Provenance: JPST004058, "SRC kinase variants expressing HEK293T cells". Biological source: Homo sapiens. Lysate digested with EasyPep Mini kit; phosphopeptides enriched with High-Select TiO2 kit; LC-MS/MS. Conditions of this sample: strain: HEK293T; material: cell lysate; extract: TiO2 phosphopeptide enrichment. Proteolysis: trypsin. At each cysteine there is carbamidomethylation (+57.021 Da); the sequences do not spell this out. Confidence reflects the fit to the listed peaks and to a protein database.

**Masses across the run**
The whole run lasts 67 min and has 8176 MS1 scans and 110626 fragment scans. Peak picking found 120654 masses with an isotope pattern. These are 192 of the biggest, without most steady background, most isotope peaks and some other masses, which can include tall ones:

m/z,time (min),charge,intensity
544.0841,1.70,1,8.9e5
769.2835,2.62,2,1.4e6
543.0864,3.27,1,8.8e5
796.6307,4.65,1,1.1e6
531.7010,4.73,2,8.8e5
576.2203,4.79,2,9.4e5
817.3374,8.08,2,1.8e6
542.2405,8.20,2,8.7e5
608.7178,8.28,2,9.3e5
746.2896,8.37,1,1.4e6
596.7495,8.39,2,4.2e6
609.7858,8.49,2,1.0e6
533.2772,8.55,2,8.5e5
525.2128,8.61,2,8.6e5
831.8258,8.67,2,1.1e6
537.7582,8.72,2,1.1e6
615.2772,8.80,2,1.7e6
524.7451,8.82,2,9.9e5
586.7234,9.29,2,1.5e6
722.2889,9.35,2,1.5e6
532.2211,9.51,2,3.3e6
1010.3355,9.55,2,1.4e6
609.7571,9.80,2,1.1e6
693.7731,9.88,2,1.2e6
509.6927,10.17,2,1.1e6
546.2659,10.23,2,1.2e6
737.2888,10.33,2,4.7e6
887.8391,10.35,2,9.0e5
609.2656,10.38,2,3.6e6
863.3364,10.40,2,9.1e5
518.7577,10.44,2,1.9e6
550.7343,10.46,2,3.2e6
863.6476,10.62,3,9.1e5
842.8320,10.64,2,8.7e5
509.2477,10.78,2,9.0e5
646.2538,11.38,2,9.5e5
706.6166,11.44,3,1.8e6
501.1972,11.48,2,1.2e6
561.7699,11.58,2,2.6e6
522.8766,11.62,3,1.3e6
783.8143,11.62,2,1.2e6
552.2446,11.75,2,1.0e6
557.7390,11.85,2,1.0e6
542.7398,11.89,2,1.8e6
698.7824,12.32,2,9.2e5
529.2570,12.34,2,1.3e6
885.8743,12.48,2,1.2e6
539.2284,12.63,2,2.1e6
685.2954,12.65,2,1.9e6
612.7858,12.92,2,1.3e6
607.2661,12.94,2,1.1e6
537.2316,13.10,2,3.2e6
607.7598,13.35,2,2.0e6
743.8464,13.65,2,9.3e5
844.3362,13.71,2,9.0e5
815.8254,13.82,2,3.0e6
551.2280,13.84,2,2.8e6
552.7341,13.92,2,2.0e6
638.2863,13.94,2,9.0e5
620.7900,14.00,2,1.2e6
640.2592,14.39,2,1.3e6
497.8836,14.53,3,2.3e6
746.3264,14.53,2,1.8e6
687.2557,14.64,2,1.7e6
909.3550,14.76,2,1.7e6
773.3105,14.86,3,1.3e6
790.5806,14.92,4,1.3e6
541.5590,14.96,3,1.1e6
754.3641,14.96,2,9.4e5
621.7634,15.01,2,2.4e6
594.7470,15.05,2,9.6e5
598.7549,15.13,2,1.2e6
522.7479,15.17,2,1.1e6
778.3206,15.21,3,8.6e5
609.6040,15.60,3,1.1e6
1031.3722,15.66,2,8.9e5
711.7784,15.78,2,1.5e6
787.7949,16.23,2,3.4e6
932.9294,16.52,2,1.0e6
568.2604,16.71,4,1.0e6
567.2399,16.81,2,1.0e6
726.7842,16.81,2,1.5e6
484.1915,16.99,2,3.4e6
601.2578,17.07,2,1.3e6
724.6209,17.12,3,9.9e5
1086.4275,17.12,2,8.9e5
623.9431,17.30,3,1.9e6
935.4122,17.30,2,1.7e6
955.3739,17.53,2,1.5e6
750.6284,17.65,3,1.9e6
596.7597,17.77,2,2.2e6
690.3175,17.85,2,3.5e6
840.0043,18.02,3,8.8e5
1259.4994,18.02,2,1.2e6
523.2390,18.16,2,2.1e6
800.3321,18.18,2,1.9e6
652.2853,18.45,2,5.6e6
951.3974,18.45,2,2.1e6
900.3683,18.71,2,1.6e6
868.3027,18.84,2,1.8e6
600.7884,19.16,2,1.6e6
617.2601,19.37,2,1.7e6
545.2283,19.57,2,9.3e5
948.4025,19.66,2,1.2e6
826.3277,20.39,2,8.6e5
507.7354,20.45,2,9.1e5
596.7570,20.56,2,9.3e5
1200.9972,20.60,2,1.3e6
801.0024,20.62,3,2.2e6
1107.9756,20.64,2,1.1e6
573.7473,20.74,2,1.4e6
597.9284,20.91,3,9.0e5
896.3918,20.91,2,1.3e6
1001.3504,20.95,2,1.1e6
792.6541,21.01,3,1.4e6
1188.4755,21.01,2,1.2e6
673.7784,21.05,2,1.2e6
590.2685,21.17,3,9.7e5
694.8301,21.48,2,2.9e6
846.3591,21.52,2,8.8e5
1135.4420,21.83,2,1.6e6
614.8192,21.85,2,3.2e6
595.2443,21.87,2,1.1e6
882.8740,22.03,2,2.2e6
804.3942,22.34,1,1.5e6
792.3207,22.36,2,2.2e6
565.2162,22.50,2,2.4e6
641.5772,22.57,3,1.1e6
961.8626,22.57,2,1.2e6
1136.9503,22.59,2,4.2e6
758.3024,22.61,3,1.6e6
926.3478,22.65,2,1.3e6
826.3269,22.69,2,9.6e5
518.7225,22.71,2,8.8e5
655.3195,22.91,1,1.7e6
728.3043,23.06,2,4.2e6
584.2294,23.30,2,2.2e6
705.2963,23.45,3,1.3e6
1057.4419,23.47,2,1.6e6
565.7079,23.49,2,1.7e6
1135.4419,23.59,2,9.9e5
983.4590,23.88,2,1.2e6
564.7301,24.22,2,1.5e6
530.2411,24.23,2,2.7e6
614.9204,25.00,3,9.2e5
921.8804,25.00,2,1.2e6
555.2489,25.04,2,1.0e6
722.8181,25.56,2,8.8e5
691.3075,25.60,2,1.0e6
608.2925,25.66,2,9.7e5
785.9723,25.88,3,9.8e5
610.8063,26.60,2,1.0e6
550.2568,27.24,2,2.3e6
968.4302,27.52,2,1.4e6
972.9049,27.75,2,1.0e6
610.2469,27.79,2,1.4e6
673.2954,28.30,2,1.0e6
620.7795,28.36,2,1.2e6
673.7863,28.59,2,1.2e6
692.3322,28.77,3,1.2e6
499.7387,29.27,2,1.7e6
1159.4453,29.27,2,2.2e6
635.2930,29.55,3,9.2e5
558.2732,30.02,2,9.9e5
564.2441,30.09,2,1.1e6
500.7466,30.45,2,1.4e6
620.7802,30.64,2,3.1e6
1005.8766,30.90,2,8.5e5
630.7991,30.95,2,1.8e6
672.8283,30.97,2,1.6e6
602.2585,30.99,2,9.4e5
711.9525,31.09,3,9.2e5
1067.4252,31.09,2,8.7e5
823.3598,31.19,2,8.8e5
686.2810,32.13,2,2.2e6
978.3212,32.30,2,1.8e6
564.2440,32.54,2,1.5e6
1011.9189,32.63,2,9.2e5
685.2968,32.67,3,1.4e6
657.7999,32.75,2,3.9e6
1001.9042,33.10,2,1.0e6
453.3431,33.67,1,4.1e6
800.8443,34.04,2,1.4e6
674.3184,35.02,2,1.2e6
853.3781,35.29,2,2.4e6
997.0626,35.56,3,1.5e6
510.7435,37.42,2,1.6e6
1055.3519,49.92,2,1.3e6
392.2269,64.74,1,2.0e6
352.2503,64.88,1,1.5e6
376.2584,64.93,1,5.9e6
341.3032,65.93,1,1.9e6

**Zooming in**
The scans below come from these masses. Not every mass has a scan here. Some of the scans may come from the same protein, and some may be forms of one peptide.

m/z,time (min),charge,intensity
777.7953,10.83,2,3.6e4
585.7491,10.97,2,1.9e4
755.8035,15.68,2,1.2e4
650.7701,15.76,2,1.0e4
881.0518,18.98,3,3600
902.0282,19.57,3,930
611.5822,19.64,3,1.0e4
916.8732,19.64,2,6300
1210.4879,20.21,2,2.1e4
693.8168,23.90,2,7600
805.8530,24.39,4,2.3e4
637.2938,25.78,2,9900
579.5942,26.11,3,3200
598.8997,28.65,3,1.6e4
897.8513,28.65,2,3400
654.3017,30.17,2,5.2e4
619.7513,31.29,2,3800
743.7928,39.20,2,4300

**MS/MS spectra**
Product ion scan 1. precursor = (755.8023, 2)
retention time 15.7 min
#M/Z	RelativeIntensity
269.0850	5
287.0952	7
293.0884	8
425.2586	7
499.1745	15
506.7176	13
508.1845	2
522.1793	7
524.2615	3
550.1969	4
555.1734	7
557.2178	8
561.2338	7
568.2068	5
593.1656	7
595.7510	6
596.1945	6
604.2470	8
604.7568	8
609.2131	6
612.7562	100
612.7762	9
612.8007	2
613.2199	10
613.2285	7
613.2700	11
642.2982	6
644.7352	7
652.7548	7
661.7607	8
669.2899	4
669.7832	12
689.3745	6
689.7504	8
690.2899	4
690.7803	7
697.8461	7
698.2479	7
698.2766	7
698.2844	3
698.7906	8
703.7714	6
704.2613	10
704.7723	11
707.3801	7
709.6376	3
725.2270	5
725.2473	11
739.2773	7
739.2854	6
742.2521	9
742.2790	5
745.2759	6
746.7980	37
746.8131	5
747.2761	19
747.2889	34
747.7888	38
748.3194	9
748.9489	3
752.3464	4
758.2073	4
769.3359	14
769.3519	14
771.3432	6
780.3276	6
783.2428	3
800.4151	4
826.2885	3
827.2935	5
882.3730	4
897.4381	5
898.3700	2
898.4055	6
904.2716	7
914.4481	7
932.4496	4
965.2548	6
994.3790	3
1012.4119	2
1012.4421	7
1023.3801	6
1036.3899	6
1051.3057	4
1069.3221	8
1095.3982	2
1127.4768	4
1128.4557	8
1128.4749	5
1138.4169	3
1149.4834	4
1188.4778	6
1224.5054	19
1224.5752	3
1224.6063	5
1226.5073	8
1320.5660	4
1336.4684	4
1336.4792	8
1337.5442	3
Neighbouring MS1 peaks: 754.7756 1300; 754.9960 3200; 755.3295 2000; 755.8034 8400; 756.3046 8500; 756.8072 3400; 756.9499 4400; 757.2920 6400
Explained peaks: b3-H2O 269.0850, b3 287.0952, y3 425.2586, b5 499.1745, y7^2 506.7176, int(PDNET) 557.2178, b6-NH3 596.1945, y9-NH3^2 604.2470, y9^2 612.7562, b6 613.2199, y10^2 669.7832, y11^2 698.2844, b7-NH3 725.2473, b7 742.2521, precursor-H2O^2 746.7980, precursor-NH3^2 747.2889, precursor-NH3^2 13C 747.7888, y5 769.3359, b8-NH3 826.2885, y6 898.3700, y7 1012.4119, b9-NH3 1069.3221, y9 1224.5054, b11 1336.4792
Peptide call: DGNPDNETY(+79.97)LHR
Confidence: high, 98%
Close rivals: none
Protein: ATP-dependent RNA helicase DDX19A (DDX19A, Q9NUU7) (or a close relative)

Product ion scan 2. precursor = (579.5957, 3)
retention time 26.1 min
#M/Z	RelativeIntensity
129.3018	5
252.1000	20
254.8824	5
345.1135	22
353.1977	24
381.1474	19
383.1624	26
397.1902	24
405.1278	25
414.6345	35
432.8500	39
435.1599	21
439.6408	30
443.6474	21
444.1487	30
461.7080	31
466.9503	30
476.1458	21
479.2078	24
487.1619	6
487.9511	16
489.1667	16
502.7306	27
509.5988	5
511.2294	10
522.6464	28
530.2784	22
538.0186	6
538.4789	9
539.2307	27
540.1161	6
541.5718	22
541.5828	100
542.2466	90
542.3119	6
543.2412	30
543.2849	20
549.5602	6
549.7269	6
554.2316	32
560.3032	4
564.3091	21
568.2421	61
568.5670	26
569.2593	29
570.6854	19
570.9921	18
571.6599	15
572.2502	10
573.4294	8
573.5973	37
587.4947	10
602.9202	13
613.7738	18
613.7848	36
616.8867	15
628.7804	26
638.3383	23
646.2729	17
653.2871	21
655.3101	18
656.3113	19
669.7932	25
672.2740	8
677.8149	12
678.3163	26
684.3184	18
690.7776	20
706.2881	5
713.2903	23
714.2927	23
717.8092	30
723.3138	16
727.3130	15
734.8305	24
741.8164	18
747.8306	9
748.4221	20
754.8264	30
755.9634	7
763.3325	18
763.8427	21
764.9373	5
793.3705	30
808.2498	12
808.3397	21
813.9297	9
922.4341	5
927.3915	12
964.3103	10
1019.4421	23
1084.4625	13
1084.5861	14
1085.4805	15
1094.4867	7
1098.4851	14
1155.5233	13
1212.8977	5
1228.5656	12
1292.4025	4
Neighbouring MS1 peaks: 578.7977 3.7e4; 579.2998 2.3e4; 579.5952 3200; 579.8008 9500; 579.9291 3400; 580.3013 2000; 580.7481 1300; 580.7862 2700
Explained peaks: b3-NH3 252.1000, b4 383.1624, b5 511.2294, y9-H2O^2 569.2593, precursor-H2O^3 573.5973, y10^2 613.7738, b7 653.2871, y5 655.3101, y11^2 677.8149, y12^2 734.8305, y13-NH3^2 754.8264, y13^2 763.3325, b9-H2O 927.3915, y8 1084.4625, y9 1155.5233
Peptide call: NPGNQAAYEHFETMK
Confidence: high, 99%
Close rivals: none
Protein: Vinculin (VCL, P18206)

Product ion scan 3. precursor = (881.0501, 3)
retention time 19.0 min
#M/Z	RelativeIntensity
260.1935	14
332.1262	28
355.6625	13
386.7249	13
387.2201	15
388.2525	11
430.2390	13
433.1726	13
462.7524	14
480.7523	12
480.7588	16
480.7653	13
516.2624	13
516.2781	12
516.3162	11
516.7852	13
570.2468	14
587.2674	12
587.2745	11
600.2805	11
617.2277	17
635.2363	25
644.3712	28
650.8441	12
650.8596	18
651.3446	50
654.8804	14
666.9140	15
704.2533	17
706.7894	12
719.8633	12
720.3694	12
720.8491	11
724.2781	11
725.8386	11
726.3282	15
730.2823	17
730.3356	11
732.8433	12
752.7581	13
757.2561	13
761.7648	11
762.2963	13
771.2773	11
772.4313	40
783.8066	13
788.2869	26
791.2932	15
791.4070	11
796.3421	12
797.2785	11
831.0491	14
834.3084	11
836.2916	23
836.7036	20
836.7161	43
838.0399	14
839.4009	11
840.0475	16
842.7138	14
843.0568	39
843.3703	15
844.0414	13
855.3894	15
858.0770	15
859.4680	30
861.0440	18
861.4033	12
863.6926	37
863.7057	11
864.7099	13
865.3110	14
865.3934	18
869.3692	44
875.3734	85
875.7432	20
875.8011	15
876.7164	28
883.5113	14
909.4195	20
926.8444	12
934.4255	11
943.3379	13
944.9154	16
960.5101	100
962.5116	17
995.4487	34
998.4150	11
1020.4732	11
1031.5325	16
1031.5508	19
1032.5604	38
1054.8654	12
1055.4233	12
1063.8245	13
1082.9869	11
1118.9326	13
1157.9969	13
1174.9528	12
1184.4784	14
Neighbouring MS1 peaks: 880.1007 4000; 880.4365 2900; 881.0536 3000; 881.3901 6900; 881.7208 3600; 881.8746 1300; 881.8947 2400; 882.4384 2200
Explained peaks: y2 260.1935, y6^2 386.7249, y3 388.2525, y7^2 430.2390, y8^2 480.7588, y9^2 516.2781, y4 516.3162, y5 644.3712, y12^2 650.8441, y12^2 13C 651.3446, y13-NH3^2 725.8386, y6 772.4313, y7 859.4680, y8 960.5101, y19^2 995.4487, y9 1031.5508, y9 13C 1032.5604
Peptide call: M(+15.99)AEESSSSSSSSS(+79.97)PTAATSQQQQLK selected as M+1
Confidence: very low, 15%
Close rivals: M(+15.99)AEES(+79.97)SSSSSSSSPTAATSQQQQLK selected as M+1 (very low, 15%); M(+15.99)AEESSSSSSSS(+79.97)SPTAATSQQQQLK selected as M+1 (very low, 10%); M(+15.99)AEESSS(+79.97)SSSSSSPTAATSQQQQLK selected as M+1 (very low, 10%); none of these (low, 50%)
The peaks do not settle the modification site.
Protein: Cullin-4B (CUL4B, Q13620), if the peptide is right

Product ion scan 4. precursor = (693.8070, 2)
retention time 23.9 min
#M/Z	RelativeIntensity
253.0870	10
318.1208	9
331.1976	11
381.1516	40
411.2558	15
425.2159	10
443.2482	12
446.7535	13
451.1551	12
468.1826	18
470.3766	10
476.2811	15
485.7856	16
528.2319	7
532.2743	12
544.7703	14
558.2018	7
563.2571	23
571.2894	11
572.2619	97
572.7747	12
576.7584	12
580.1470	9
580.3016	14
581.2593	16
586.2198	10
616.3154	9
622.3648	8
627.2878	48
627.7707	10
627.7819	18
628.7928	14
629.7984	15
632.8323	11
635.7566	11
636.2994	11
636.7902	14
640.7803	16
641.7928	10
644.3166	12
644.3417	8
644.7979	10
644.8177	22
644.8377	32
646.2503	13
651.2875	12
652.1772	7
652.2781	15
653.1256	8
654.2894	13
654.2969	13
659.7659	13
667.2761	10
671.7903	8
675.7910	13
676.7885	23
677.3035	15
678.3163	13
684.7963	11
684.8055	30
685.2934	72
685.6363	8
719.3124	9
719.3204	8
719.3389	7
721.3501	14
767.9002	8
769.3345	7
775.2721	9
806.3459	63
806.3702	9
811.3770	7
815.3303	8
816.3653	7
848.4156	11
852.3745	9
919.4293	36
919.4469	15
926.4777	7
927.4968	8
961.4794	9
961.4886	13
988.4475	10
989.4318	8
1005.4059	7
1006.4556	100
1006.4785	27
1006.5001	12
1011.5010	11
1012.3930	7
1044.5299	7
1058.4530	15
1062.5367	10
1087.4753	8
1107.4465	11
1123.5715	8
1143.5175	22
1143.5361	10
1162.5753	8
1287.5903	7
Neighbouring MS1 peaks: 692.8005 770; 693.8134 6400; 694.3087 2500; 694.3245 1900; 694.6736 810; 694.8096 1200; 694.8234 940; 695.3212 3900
Explained peaks: b3 381.1516, int(HSIS) 425.2159, b4-NH3 451.1551, b4 468.1826, y4 476.2811, b5-H2O 563.2571, y9^2 572.2619, b5 581.2593, y10-H2O^2 627.2878, y10-NH3^2 627.7819, y10^2 636.2994, precursor-H3PO4^2 644.8177, precursor-H2O^2 684.7963, precursor-NH3^2 685.2934, y5 719.3124, y6 806.3459, y7 919.4293, y8-H2O 988.4475, y8-NH3 989.4318, y8 1006.4556, b9-H2O 1107.4465, y9 1143.5175
Peptide call: DQHSISY(+79.97)TLSR
Confidence: high, 99%
Close rivals: none
Protein: E3 ubiquitin-protein ligase pellino homolog 1 (PELI1, Q96FA3)

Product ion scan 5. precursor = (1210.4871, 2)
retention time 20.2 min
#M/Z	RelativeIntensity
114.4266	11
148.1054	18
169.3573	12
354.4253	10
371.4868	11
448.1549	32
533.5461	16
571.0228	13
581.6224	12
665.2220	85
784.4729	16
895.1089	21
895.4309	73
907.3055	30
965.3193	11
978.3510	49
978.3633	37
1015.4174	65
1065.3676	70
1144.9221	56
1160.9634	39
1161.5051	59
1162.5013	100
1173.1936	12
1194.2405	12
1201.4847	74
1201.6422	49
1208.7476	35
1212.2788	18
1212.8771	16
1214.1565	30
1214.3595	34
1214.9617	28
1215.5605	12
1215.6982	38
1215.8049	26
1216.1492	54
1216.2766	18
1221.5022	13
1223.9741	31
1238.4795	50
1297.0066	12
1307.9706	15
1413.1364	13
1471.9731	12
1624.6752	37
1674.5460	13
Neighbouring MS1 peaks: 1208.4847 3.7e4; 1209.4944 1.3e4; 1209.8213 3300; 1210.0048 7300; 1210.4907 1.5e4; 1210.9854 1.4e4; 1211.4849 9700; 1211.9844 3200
Explained peaks: b5 448.1549, b9 907.3055, b10 978.3510, y19^2 1015.4174, b11 1065.3676, precursor-H3PO4^2 1161.5051, precursor-H2O^2 1201.4847, y15-NH3 1624.6752
Peptide call: MGSDGESDQASATSSDEVQS(+79.97)PVR
Confidence: low, 55%
Close rivals: none of these (low, 45%)
Protein: Cyclin-dependent kinase 16 (CDK16, Q00536), if the peptide is right

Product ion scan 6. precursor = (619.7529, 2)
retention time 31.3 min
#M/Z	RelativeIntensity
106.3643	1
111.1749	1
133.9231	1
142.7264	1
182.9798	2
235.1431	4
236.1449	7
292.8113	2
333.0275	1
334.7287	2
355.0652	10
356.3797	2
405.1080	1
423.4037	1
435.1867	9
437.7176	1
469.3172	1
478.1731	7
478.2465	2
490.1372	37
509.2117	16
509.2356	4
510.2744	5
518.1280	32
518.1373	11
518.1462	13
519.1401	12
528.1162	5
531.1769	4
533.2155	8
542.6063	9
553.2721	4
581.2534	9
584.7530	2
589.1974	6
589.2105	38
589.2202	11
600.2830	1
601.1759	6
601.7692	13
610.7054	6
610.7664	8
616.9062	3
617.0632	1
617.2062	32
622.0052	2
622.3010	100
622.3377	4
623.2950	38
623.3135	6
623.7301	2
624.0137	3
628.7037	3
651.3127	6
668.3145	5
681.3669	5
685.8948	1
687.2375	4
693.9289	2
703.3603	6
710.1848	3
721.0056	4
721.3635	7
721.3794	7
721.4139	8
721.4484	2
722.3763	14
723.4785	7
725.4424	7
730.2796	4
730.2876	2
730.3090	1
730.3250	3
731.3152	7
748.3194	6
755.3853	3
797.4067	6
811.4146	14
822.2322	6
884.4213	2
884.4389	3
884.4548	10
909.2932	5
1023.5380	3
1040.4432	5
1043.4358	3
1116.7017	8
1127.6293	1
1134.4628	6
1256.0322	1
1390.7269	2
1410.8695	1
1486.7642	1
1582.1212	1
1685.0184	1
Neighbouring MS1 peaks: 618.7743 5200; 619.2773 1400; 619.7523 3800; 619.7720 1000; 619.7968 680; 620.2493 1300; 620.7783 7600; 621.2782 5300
Explained peaks: b2 355.0652, a3 490.1372, y4 509.2117, b3 518.1280, b4 617.2062, y5 622.3010, y6-H2O 703.3603, y6 721.3635, b5 730.2876, y7 884.4213
Peptide call: (-17.03)-QY(+79.97)YVLCSSR
Confidence: fairly high, 95%
Close rivals: none
Protein: ATP-dependent RNA helicase DDX19A (DDX19A, Q9NUU7) (or a close relative)

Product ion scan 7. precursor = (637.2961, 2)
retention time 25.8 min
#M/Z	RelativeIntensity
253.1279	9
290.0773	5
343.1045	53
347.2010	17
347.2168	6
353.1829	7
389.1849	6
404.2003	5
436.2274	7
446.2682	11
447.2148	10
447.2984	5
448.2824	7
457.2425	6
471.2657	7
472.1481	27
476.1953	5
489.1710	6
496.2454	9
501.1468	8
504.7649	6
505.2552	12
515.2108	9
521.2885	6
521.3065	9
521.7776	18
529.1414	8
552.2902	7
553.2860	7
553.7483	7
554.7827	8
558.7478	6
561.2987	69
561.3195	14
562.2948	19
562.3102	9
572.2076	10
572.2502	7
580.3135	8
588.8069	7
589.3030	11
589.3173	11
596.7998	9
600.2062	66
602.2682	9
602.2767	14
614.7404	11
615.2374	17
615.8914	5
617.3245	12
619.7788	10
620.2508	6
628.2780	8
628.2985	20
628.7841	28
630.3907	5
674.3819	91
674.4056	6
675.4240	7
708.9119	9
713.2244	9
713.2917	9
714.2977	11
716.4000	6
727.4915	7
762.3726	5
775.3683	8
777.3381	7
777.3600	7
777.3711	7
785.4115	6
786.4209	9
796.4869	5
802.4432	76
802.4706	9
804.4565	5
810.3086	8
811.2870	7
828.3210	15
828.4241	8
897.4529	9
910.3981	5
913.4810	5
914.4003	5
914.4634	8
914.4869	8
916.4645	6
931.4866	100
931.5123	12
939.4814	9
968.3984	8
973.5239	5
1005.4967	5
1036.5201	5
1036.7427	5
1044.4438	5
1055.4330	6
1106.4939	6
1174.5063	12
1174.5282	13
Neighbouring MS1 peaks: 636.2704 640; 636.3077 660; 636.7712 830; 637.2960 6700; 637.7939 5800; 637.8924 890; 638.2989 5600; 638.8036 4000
Explained peaks: b2 343.1045, y3 347.2010, y4 446.2682, y8-H2O^2 457.2425, b3 472.1481, y5 561.2987, a4 572.2076, b4 600.2062, precursor-H2O^2 628.2985, precursor-NH3^2 628.7841, y6 674.3819, b5 713.2917, y7-NH3 785.4115, y7 802.4432, b6-H2O 810.3086, b6-NH3 811.2870, b6 828.3210, y8-H2O 913.4810, y8-NH3 914.4634, y8 931.4866, y9 1174.5063
Peptide call: VY(+79.97)EQLDVTAR
Confidence: high, 99%
Close rivals: none
Protein: Cerebellar degeneration-related protein 2 (CDR2, Q01850)

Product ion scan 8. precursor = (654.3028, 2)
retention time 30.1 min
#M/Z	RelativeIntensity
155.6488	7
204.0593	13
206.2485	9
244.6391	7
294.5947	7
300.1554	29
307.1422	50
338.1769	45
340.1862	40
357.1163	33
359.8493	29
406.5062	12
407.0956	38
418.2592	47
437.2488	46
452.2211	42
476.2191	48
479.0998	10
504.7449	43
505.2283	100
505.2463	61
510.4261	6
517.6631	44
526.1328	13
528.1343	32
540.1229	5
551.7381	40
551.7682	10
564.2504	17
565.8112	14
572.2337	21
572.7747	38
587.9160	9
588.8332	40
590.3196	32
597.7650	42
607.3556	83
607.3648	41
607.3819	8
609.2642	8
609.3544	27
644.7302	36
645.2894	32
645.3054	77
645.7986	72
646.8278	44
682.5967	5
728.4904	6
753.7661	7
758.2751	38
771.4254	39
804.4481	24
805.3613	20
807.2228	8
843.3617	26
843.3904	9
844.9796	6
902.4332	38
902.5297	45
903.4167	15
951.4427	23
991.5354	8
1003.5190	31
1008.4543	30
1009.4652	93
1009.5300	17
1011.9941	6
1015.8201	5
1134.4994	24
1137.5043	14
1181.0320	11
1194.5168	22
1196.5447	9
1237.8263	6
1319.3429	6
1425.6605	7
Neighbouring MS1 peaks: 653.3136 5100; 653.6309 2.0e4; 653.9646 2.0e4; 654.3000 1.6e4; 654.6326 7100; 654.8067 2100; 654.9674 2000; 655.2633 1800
Explained peaks: b3 300.1554, y2 338.1769, y3 437.2488, y7^2 476.2191, y10^2 597.7650, y5 607.3556, precursor-H2O^2 645.3054, precursor-NH3^2 645.7986, b7 758.2751, y7 951.4427, y8 1008.4543, y9 1137.5043, y10 1194.5168
Peptide call: IGEGTY(+79.97)GIVYR
Confidence: high, 99%
Close rivals: none
Protein: Cyclin-dependent kinase 10 (CDK10, Q15131)

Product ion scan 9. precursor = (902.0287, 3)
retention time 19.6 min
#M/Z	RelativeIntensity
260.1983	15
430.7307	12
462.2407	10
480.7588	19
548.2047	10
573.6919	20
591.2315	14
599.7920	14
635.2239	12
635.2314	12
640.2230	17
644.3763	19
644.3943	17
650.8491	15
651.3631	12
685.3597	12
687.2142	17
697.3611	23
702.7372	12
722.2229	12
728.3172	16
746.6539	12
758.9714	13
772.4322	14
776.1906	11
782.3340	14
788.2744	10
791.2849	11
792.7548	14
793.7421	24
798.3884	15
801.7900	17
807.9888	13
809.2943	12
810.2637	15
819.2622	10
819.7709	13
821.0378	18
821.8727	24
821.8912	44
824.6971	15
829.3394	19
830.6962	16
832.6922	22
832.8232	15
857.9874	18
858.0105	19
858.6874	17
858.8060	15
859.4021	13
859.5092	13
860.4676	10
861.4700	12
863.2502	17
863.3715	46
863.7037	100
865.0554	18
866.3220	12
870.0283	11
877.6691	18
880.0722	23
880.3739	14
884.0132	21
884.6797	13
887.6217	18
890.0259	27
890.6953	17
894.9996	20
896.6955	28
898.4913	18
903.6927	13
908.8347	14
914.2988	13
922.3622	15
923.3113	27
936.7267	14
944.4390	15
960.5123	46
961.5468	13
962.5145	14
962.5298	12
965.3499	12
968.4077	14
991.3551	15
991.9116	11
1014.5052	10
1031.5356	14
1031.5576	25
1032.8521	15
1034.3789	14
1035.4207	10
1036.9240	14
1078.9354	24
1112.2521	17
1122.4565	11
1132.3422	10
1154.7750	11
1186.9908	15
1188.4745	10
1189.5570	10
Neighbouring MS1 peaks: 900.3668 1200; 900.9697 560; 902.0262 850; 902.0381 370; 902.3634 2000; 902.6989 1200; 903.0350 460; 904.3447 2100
Explained peaks: y2 260.1983, y8^2 480.7588, b5 548.2047, b6 635.2314, y5 644.3763, y12^2 650.8491, y13-H3PO4^2 685.3597, y6 772.4322, b8-H2O 791.2849, b8 809.2943, y8 960.5123, b10-H3PO4 965.3499, y18^2 991.9116, y9-NH3 1014.5052, y9 1031.5576, y19^2 1035.4207, y20^2 1078.9354, y21^2 1122.4565, b11-H2O 1132.3422, y22^2 1186.9908
Peptide call: MAEESSSSS(+79.97)SSSS(+79.97)PTAATSQQQQLK
Confidence: very low, 20%
Close rivals: MAEESSSSSSSS(+79.97)S(+79.97)PTAATSQQQQLK (very low, 20%); MAEESSSSSS(+79.97)SSS(+79.97)PTAATSQQQQLK (very low, 15%); MAEESSSSSSS(+79.97)SS(+79.97)PTAATSQQQQLK (very low, 15%); none of these (very low, 30%)
The peaks do not settle the modification site.
Protein: Cullin-4B (CUL4B, Q13620), if the peptide is right

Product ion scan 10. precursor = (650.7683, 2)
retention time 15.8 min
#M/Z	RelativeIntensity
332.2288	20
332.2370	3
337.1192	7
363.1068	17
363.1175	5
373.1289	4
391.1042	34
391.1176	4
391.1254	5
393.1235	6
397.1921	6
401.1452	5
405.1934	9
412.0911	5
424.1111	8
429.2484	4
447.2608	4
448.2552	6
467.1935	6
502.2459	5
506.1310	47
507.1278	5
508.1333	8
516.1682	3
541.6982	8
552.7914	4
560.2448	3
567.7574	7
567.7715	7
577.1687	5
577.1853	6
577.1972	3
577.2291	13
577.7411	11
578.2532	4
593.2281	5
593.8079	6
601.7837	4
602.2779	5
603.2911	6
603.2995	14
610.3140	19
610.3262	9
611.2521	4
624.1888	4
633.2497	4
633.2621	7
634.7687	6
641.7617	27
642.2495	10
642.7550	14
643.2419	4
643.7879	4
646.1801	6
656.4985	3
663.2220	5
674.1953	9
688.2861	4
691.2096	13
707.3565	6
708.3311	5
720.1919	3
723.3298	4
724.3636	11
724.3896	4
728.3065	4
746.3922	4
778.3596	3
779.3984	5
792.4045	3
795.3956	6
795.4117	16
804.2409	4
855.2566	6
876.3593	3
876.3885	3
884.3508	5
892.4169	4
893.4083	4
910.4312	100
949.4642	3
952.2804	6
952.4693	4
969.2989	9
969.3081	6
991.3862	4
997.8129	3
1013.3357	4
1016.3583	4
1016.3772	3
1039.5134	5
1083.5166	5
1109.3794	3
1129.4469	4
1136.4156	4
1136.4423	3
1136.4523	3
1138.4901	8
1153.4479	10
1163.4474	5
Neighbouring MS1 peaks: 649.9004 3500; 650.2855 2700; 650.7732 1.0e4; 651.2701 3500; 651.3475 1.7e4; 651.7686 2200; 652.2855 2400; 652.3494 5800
Explained peaks: a2 363.1068, b2 391.1042, y3 405.1934, y4 502.2459, precursor-H3PO4^2 601.7837, precursor-H2O^2 641.7617, precursor-NH3^2 642.2495, precursor-NH3^2 13C 642.7550, y7-H2O 892.4169, y7-NH3 893.4083, y7 910.4312, b8-H2O 1136.4156
Peptide call: Y(+79.97)FS(+79.97)LKPEEK
Confidence: medium, 65%
Close rivals: none of these (very low, 35%)
Protein: CD2-associated protein (CD2AP, Q9Y5K6), if the peptide is right

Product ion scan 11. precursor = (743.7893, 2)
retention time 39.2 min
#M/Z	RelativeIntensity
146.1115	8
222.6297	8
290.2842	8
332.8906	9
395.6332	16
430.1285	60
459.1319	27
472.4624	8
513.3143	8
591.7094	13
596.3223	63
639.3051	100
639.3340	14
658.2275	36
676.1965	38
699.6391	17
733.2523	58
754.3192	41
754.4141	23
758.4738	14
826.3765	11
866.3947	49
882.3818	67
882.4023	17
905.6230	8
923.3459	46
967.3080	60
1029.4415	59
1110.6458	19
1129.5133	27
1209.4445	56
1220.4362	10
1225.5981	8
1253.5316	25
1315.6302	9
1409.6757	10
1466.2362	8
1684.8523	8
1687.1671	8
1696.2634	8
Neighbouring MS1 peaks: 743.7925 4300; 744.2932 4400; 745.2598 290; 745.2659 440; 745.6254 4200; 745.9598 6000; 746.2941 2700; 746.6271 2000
Explained peaks: a3 430.1285, b5 733.2523, y6 754.3192, y7 882.3818, y8 1029.4415
Peptide call: Y(+79.97)DVFQDFESEK
Confidence: fairly high, 90%
Close rivals: none
Protein: Cytoplasmic dynein 2 light intermediate chain 1 (DYNC2LI1, Q8TCX1)

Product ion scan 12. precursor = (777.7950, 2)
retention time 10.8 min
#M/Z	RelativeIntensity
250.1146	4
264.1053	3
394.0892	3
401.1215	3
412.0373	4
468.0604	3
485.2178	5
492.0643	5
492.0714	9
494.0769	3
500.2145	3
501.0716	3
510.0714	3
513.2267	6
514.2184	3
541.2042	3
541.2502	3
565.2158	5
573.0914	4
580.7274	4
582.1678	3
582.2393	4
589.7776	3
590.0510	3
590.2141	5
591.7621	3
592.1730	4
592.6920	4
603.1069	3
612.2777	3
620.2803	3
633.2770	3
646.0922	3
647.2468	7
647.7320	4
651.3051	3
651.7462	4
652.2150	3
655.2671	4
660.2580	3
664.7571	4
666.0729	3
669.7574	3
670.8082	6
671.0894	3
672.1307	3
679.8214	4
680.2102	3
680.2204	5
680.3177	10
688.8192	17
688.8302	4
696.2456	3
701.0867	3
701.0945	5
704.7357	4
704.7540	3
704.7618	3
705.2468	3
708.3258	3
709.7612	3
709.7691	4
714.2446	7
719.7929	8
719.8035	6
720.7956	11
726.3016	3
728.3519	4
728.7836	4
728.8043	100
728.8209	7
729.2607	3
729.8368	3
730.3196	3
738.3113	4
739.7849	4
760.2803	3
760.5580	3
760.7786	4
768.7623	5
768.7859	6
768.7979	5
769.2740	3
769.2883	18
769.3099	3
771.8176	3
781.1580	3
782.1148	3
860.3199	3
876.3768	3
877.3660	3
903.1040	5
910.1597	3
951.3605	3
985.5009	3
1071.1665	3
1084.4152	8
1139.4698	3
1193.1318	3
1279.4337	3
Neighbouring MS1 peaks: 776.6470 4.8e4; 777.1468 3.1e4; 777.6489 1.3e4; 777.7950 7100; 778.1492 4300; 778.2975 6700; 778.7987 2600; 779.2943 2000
Explained peaks: b5 513.2267, b6-H3PO4 582.2393, y9^2 590.2141, y11^2 647.2468, y12-H3PO4^2 655.2671, b6 680.2204, b12^2 704.7357, precursor-H3PO4^2 728.8043, int(PTHS(+79.97)PE) 729.2607, precursor-H2O^2 768.7859, precursor-NH3^2 769.2740, b8-H2O 860.3199, b10-H3PO4 1084.4152, b11 1279.4337
Peptide call: FNGGHS(+79.97)PTHS(+79.97)PEK
Confidence: medium, 75%
Close rivals: FNGGHS(+79.97)PT(+79.97)HSPEK (very low, 25%)
The peaks do not settle the modification site.
Protein: CD2-associated protein (CD2AP, Q9Y5K6)

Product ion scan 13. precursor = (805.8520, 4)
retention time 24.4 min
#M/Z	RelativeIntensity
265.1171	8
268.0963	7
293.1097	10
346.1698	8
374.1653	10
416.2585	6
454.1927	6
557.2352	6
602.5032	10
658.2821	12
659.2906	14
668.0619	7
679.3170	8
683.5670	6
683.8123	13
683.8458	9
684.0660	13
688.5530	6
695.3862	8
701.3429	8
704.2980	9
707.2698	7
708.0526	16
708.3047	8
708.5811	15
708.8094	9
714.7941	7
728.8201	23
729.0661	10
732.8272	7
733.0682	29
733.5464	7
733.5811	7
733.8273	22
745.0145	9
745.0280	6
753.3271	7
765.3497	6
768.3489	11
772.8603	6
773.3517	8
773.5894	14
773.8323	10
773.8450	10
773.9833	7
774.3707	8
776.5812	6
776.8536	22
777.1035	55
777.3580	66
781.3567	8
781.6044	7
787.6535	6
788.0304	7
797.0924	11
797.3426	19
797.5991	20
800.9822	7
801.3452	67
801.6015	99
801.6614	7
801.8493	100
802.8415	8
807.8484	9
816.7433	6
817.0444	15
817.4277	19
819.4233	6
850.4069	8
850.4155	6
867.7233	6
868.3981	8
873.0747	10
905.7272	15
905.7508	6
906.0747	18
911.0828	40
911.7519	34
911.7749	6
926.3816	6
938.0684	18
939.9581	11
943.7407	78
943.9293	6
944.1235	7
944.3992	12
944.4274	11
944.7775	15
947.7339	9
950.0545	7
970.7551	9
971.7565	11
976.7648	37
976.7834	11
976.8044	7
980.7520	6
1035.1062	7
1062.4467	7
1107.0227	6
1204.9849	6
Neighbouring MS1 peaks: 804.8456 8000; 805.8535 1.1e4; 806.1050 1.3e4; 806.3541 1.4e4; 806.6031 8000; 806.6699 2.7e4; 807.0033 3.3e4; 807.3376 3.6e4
Explained peaks: y11^2 695.3862, y17^3 701.3429, y25^4 773.5894, y25^4 13C 773.8450, precursor-H3PO4^4 781.3567, precursor-H3PO4^4 13C 781.6044, precursor-H2O^4 801.3452, precursor-NH3^4 801.6015, precursor-NH3^4 13C 801.8493, y13^2 817.4277, y18-H2O^2 1107.0227
Peptide call: EY(+79.97)VNSTSEESHDEDEIRPVQQQDLHR
Confidence: very low, 25%
Close rivals: EYVNSTSEES(+79.97)HDEDEIRPVQQQDLHR (very low, 20%); EYVNS(+79.97)TSEESHDEDEIRPVQQQDLHR (very low, 5%); none of these (low, 50%)
The peaks do not settle the modification site.
Protein: Outer mitochondrial transmembrane helix translocase (ATAD1, Q8NBU5), if the peptide is right

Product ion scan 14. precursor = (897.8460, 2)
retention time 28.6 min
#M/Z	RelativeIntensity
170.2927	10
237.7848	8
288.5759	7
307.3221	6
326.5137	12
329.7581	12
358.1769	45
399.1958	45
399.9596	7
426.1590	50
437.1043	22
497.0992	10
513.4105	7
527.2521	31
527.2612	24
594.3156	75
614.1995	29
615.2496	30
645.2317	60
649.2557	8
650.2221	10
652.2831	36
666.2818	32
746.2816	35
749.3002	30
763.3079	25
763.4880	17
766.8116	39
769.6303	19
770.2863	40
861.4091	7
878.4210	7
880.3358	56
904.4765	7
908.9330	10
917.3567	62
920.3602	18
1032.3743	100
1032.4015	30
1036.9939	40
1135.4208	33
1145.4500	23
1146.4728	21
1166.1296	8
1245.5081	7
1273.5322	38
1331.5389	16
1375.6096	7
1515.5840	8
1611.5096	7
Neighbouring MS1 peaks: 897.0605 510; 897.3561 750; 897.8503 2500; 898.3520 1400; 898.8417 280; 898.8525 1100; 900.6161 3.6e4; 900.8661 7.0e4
Explained peaks: y3 399.1958, y4 527.2612, b6 650.2221, b7-NH3 746.2816, b7 763.3079, y12^2 766.8116, y5 770.2863, y6 917.3567, y7 1032.3743, y8 1145.4500, y9 1273.5322, y12-NH3 1515.5840
Peptide call: MMDSGQIDFY(+79.97)QHDK
Confidence: high, 99%
Close rivals: none
Protein: Glucocorticoid modulatory element-binding protein 1 (GMEB1, Q9Y692)

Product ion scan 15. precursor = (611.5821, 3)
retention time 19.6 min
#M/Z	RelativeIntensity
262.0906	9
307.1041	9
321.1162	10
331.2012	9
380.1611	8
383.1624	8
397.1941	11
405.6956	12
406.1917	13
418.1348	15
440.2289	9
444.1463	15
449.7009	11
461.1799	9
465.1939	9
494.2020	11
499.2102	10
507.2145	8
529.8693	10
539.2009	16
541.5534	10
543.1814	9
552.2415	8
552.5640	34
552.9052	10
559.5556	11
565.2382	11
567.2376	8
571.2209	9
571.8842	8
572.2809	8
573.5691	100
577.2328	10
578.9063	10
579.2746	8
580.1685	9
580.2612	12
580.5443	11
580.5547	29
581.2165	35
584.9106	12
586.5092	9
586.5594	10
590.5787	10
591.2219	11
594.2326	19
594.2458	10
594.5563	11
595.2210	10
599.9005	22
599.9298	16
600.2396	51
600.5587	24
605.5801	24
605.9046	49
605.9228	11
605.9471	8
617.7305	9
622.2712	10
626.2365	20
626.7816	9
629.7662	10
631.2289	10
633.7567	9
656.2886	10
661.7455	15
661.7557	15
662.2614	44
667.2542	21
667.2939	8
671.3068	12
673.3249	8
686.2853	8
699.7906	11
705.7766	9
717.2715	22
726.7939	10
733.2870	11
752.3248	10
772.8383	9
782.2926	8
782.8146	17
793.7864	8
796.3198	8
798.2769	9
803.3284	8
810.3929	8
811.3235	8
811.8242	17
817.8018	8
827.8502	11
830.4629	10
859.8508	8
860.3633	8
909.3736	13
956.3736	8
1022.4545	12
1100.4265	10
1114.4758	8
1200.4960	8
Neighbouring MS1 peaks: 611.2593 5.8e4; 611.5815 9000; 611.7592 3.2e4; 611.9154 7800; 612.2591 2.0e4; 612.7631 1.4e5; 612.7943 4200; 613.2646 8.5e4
Against scan 2, the neutral mass is about 95.96 Da heavier. Recurring here: that scan's b4. Moved by the same mass, divided by the ion's charge: scan 2's y10^2 to 661.7557, y12^2 to 782.8146, y13^2 to 811.3235.
Explained peaks: b4 383.1624, b5-NH3 494.2020, y4-NH3 507.2145, b6-NH3 565.2382, y14^3 573.5691, y9-CH4SO^2 594.2458, precursor-H2O^3 605.5801, precursor-NH3^3 605.9046, y9-NH3^2 617.7305, y9^2 626.2365, y10^2 661.7557, y5 671.3068, y11-NH3^2 717.2715, y12^2 782.8146, y13^2 811.3235, y14-CH4SO^2 827.8502, y14^2 859.8508
Peptide call: NPGNQAAY(+79.97)EHFETM(+15.99)K
Confidence: high, 99%
Close rivals: none
Protein: Vinculin (VCL, P18206)

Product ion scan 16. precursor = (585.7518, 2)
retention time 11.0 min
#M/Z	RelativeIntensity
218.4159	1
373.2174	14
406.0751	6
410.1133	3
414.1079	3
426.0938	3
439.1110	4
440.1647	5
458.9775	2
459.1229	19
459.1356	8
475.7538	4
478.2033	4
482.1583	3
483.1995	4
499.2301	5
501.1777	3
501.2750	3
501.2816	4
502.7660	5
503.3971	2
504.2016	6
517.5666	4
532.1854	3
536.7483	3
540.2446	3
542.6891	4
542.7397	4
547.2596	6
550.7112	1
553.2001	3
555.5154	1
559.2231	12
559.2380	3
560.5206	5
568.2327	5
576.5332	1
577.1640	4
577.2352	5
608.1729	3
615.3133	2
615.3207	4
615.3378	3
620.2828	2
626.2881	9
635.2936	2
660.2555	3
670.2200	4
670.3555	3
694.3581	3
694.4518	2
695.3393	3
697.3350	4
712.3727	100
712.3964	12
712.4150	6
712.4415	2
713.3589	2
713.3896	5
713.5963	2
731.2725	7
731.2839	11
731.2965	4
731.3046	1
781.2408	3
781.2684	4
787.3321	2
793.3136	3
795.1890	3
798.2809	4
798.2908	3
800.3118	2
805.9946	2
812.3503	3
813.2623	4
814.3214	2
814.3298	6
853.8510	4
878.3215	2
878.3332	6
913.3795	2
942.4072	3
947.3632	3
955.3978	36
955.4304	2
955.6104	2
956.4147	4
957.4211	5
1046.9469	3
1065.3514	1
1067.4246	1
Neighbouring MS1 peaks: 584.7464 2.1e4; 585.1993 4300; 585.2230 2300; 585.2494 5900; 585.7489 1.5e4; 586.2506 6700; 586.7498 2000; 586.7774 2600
Explained peaks: y3 373.2174, b3 459.1229, y7^2 478.2033, y4 501.2750, precursor-NH3^2 577.2352, y5 615.3207, b5 670.2200, y6-H2O 694.3581, y6-NH3 695.3393, y6 712.3727, b6 798.2809, y7 955.3978
Peptide call: SQY(+79.97)PNQPTR
Confidence: high, 99%
Close rivals: none
Protein: COUP transcription factor 2 (NR2F2, P24468)

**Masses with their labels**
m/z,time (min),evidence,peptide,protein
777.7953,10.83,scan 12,FNGGHS(+79.97)PTHS(+79.97)PEK (site uncertain),CD2AP
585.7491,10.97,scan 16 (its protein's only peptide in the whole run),SQY(+79.97)PNQPTR,NR2F2 (rests on one peptide)
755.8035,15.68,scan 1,DGNPDNETY(+79.97)LHR,DDX19A (or a close relative)
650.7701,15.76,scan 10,Y(+79.97)FS(+79.97)LKPEEK (uncertain),"CD2AP, if the peptide is right"
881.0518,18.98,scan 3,M(+15.99)AEESSSSSSSSS(+79.97)PTAATSQQQQLK selected as M+1 (only a guess),"CUL4B, if the peptide is right"
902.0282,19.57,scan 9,MAEESSSSS(+79.97)SSSS(+79.97)PTAATSQQQQLK (only a guess),"CUL4B, if the peptide is right"
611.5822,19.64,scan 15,NPGNQAAY(+79.97)EHFETM(+15.99)K,VCL
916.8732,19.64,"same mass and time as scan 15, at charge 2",NPGNQAAY(+79.97)EHFETM(+15.99)K,VCL
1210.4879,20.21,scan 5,MGSDGESDQASATSSDEVQS(+79.97)PVR (uncertain),"CDK16, if the peptide is right"
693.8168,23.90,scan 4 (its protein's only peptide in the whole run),DQHSISY(+79.97)TLSR,PELI1 (rests on one peptide)
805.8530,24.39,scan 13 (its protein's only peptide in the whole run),EY(+79.97)VNSTSEESHDEDEIRPVQQQDLHR (only a guess),"ATAD1, if the peptide is right (rests on one peptide)"
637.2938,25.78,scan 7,VY(+79.97)EQLDVTAR,CDR2
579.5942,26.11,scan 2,NPGNQAAYEHFETMK,VCL
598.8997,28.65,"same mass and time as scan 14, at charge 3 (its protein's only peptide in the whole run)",MMDSGQIDFY(+79.97)QHDK,GMEB1 (rests on one peptide)
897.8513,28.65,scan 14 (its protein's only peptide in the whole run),MMDSGQIDFY(+79.97)QHDK,GMEB1 (rests on one peptide)
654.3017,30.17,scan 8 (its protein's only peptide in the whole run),IGEGTY(+79.97)GIVYR,CDK10 (rests on one peptide)
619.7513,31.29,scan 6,(-17.03)-QY(+79.97)YVLCSSR,DDX19A (or a close relative)
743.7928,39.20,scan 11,Y(+79.97)DVFQDFESEK,DYNC2LI1

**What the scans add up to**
- Scans 1 and 6: 2 peptides of ATP-dependent RNA helicase DDX19A (DDX19A, Q9NUU7). These scans cover residues 308-316 and 414-425 of its 478 residues. Each could also come from a close relative.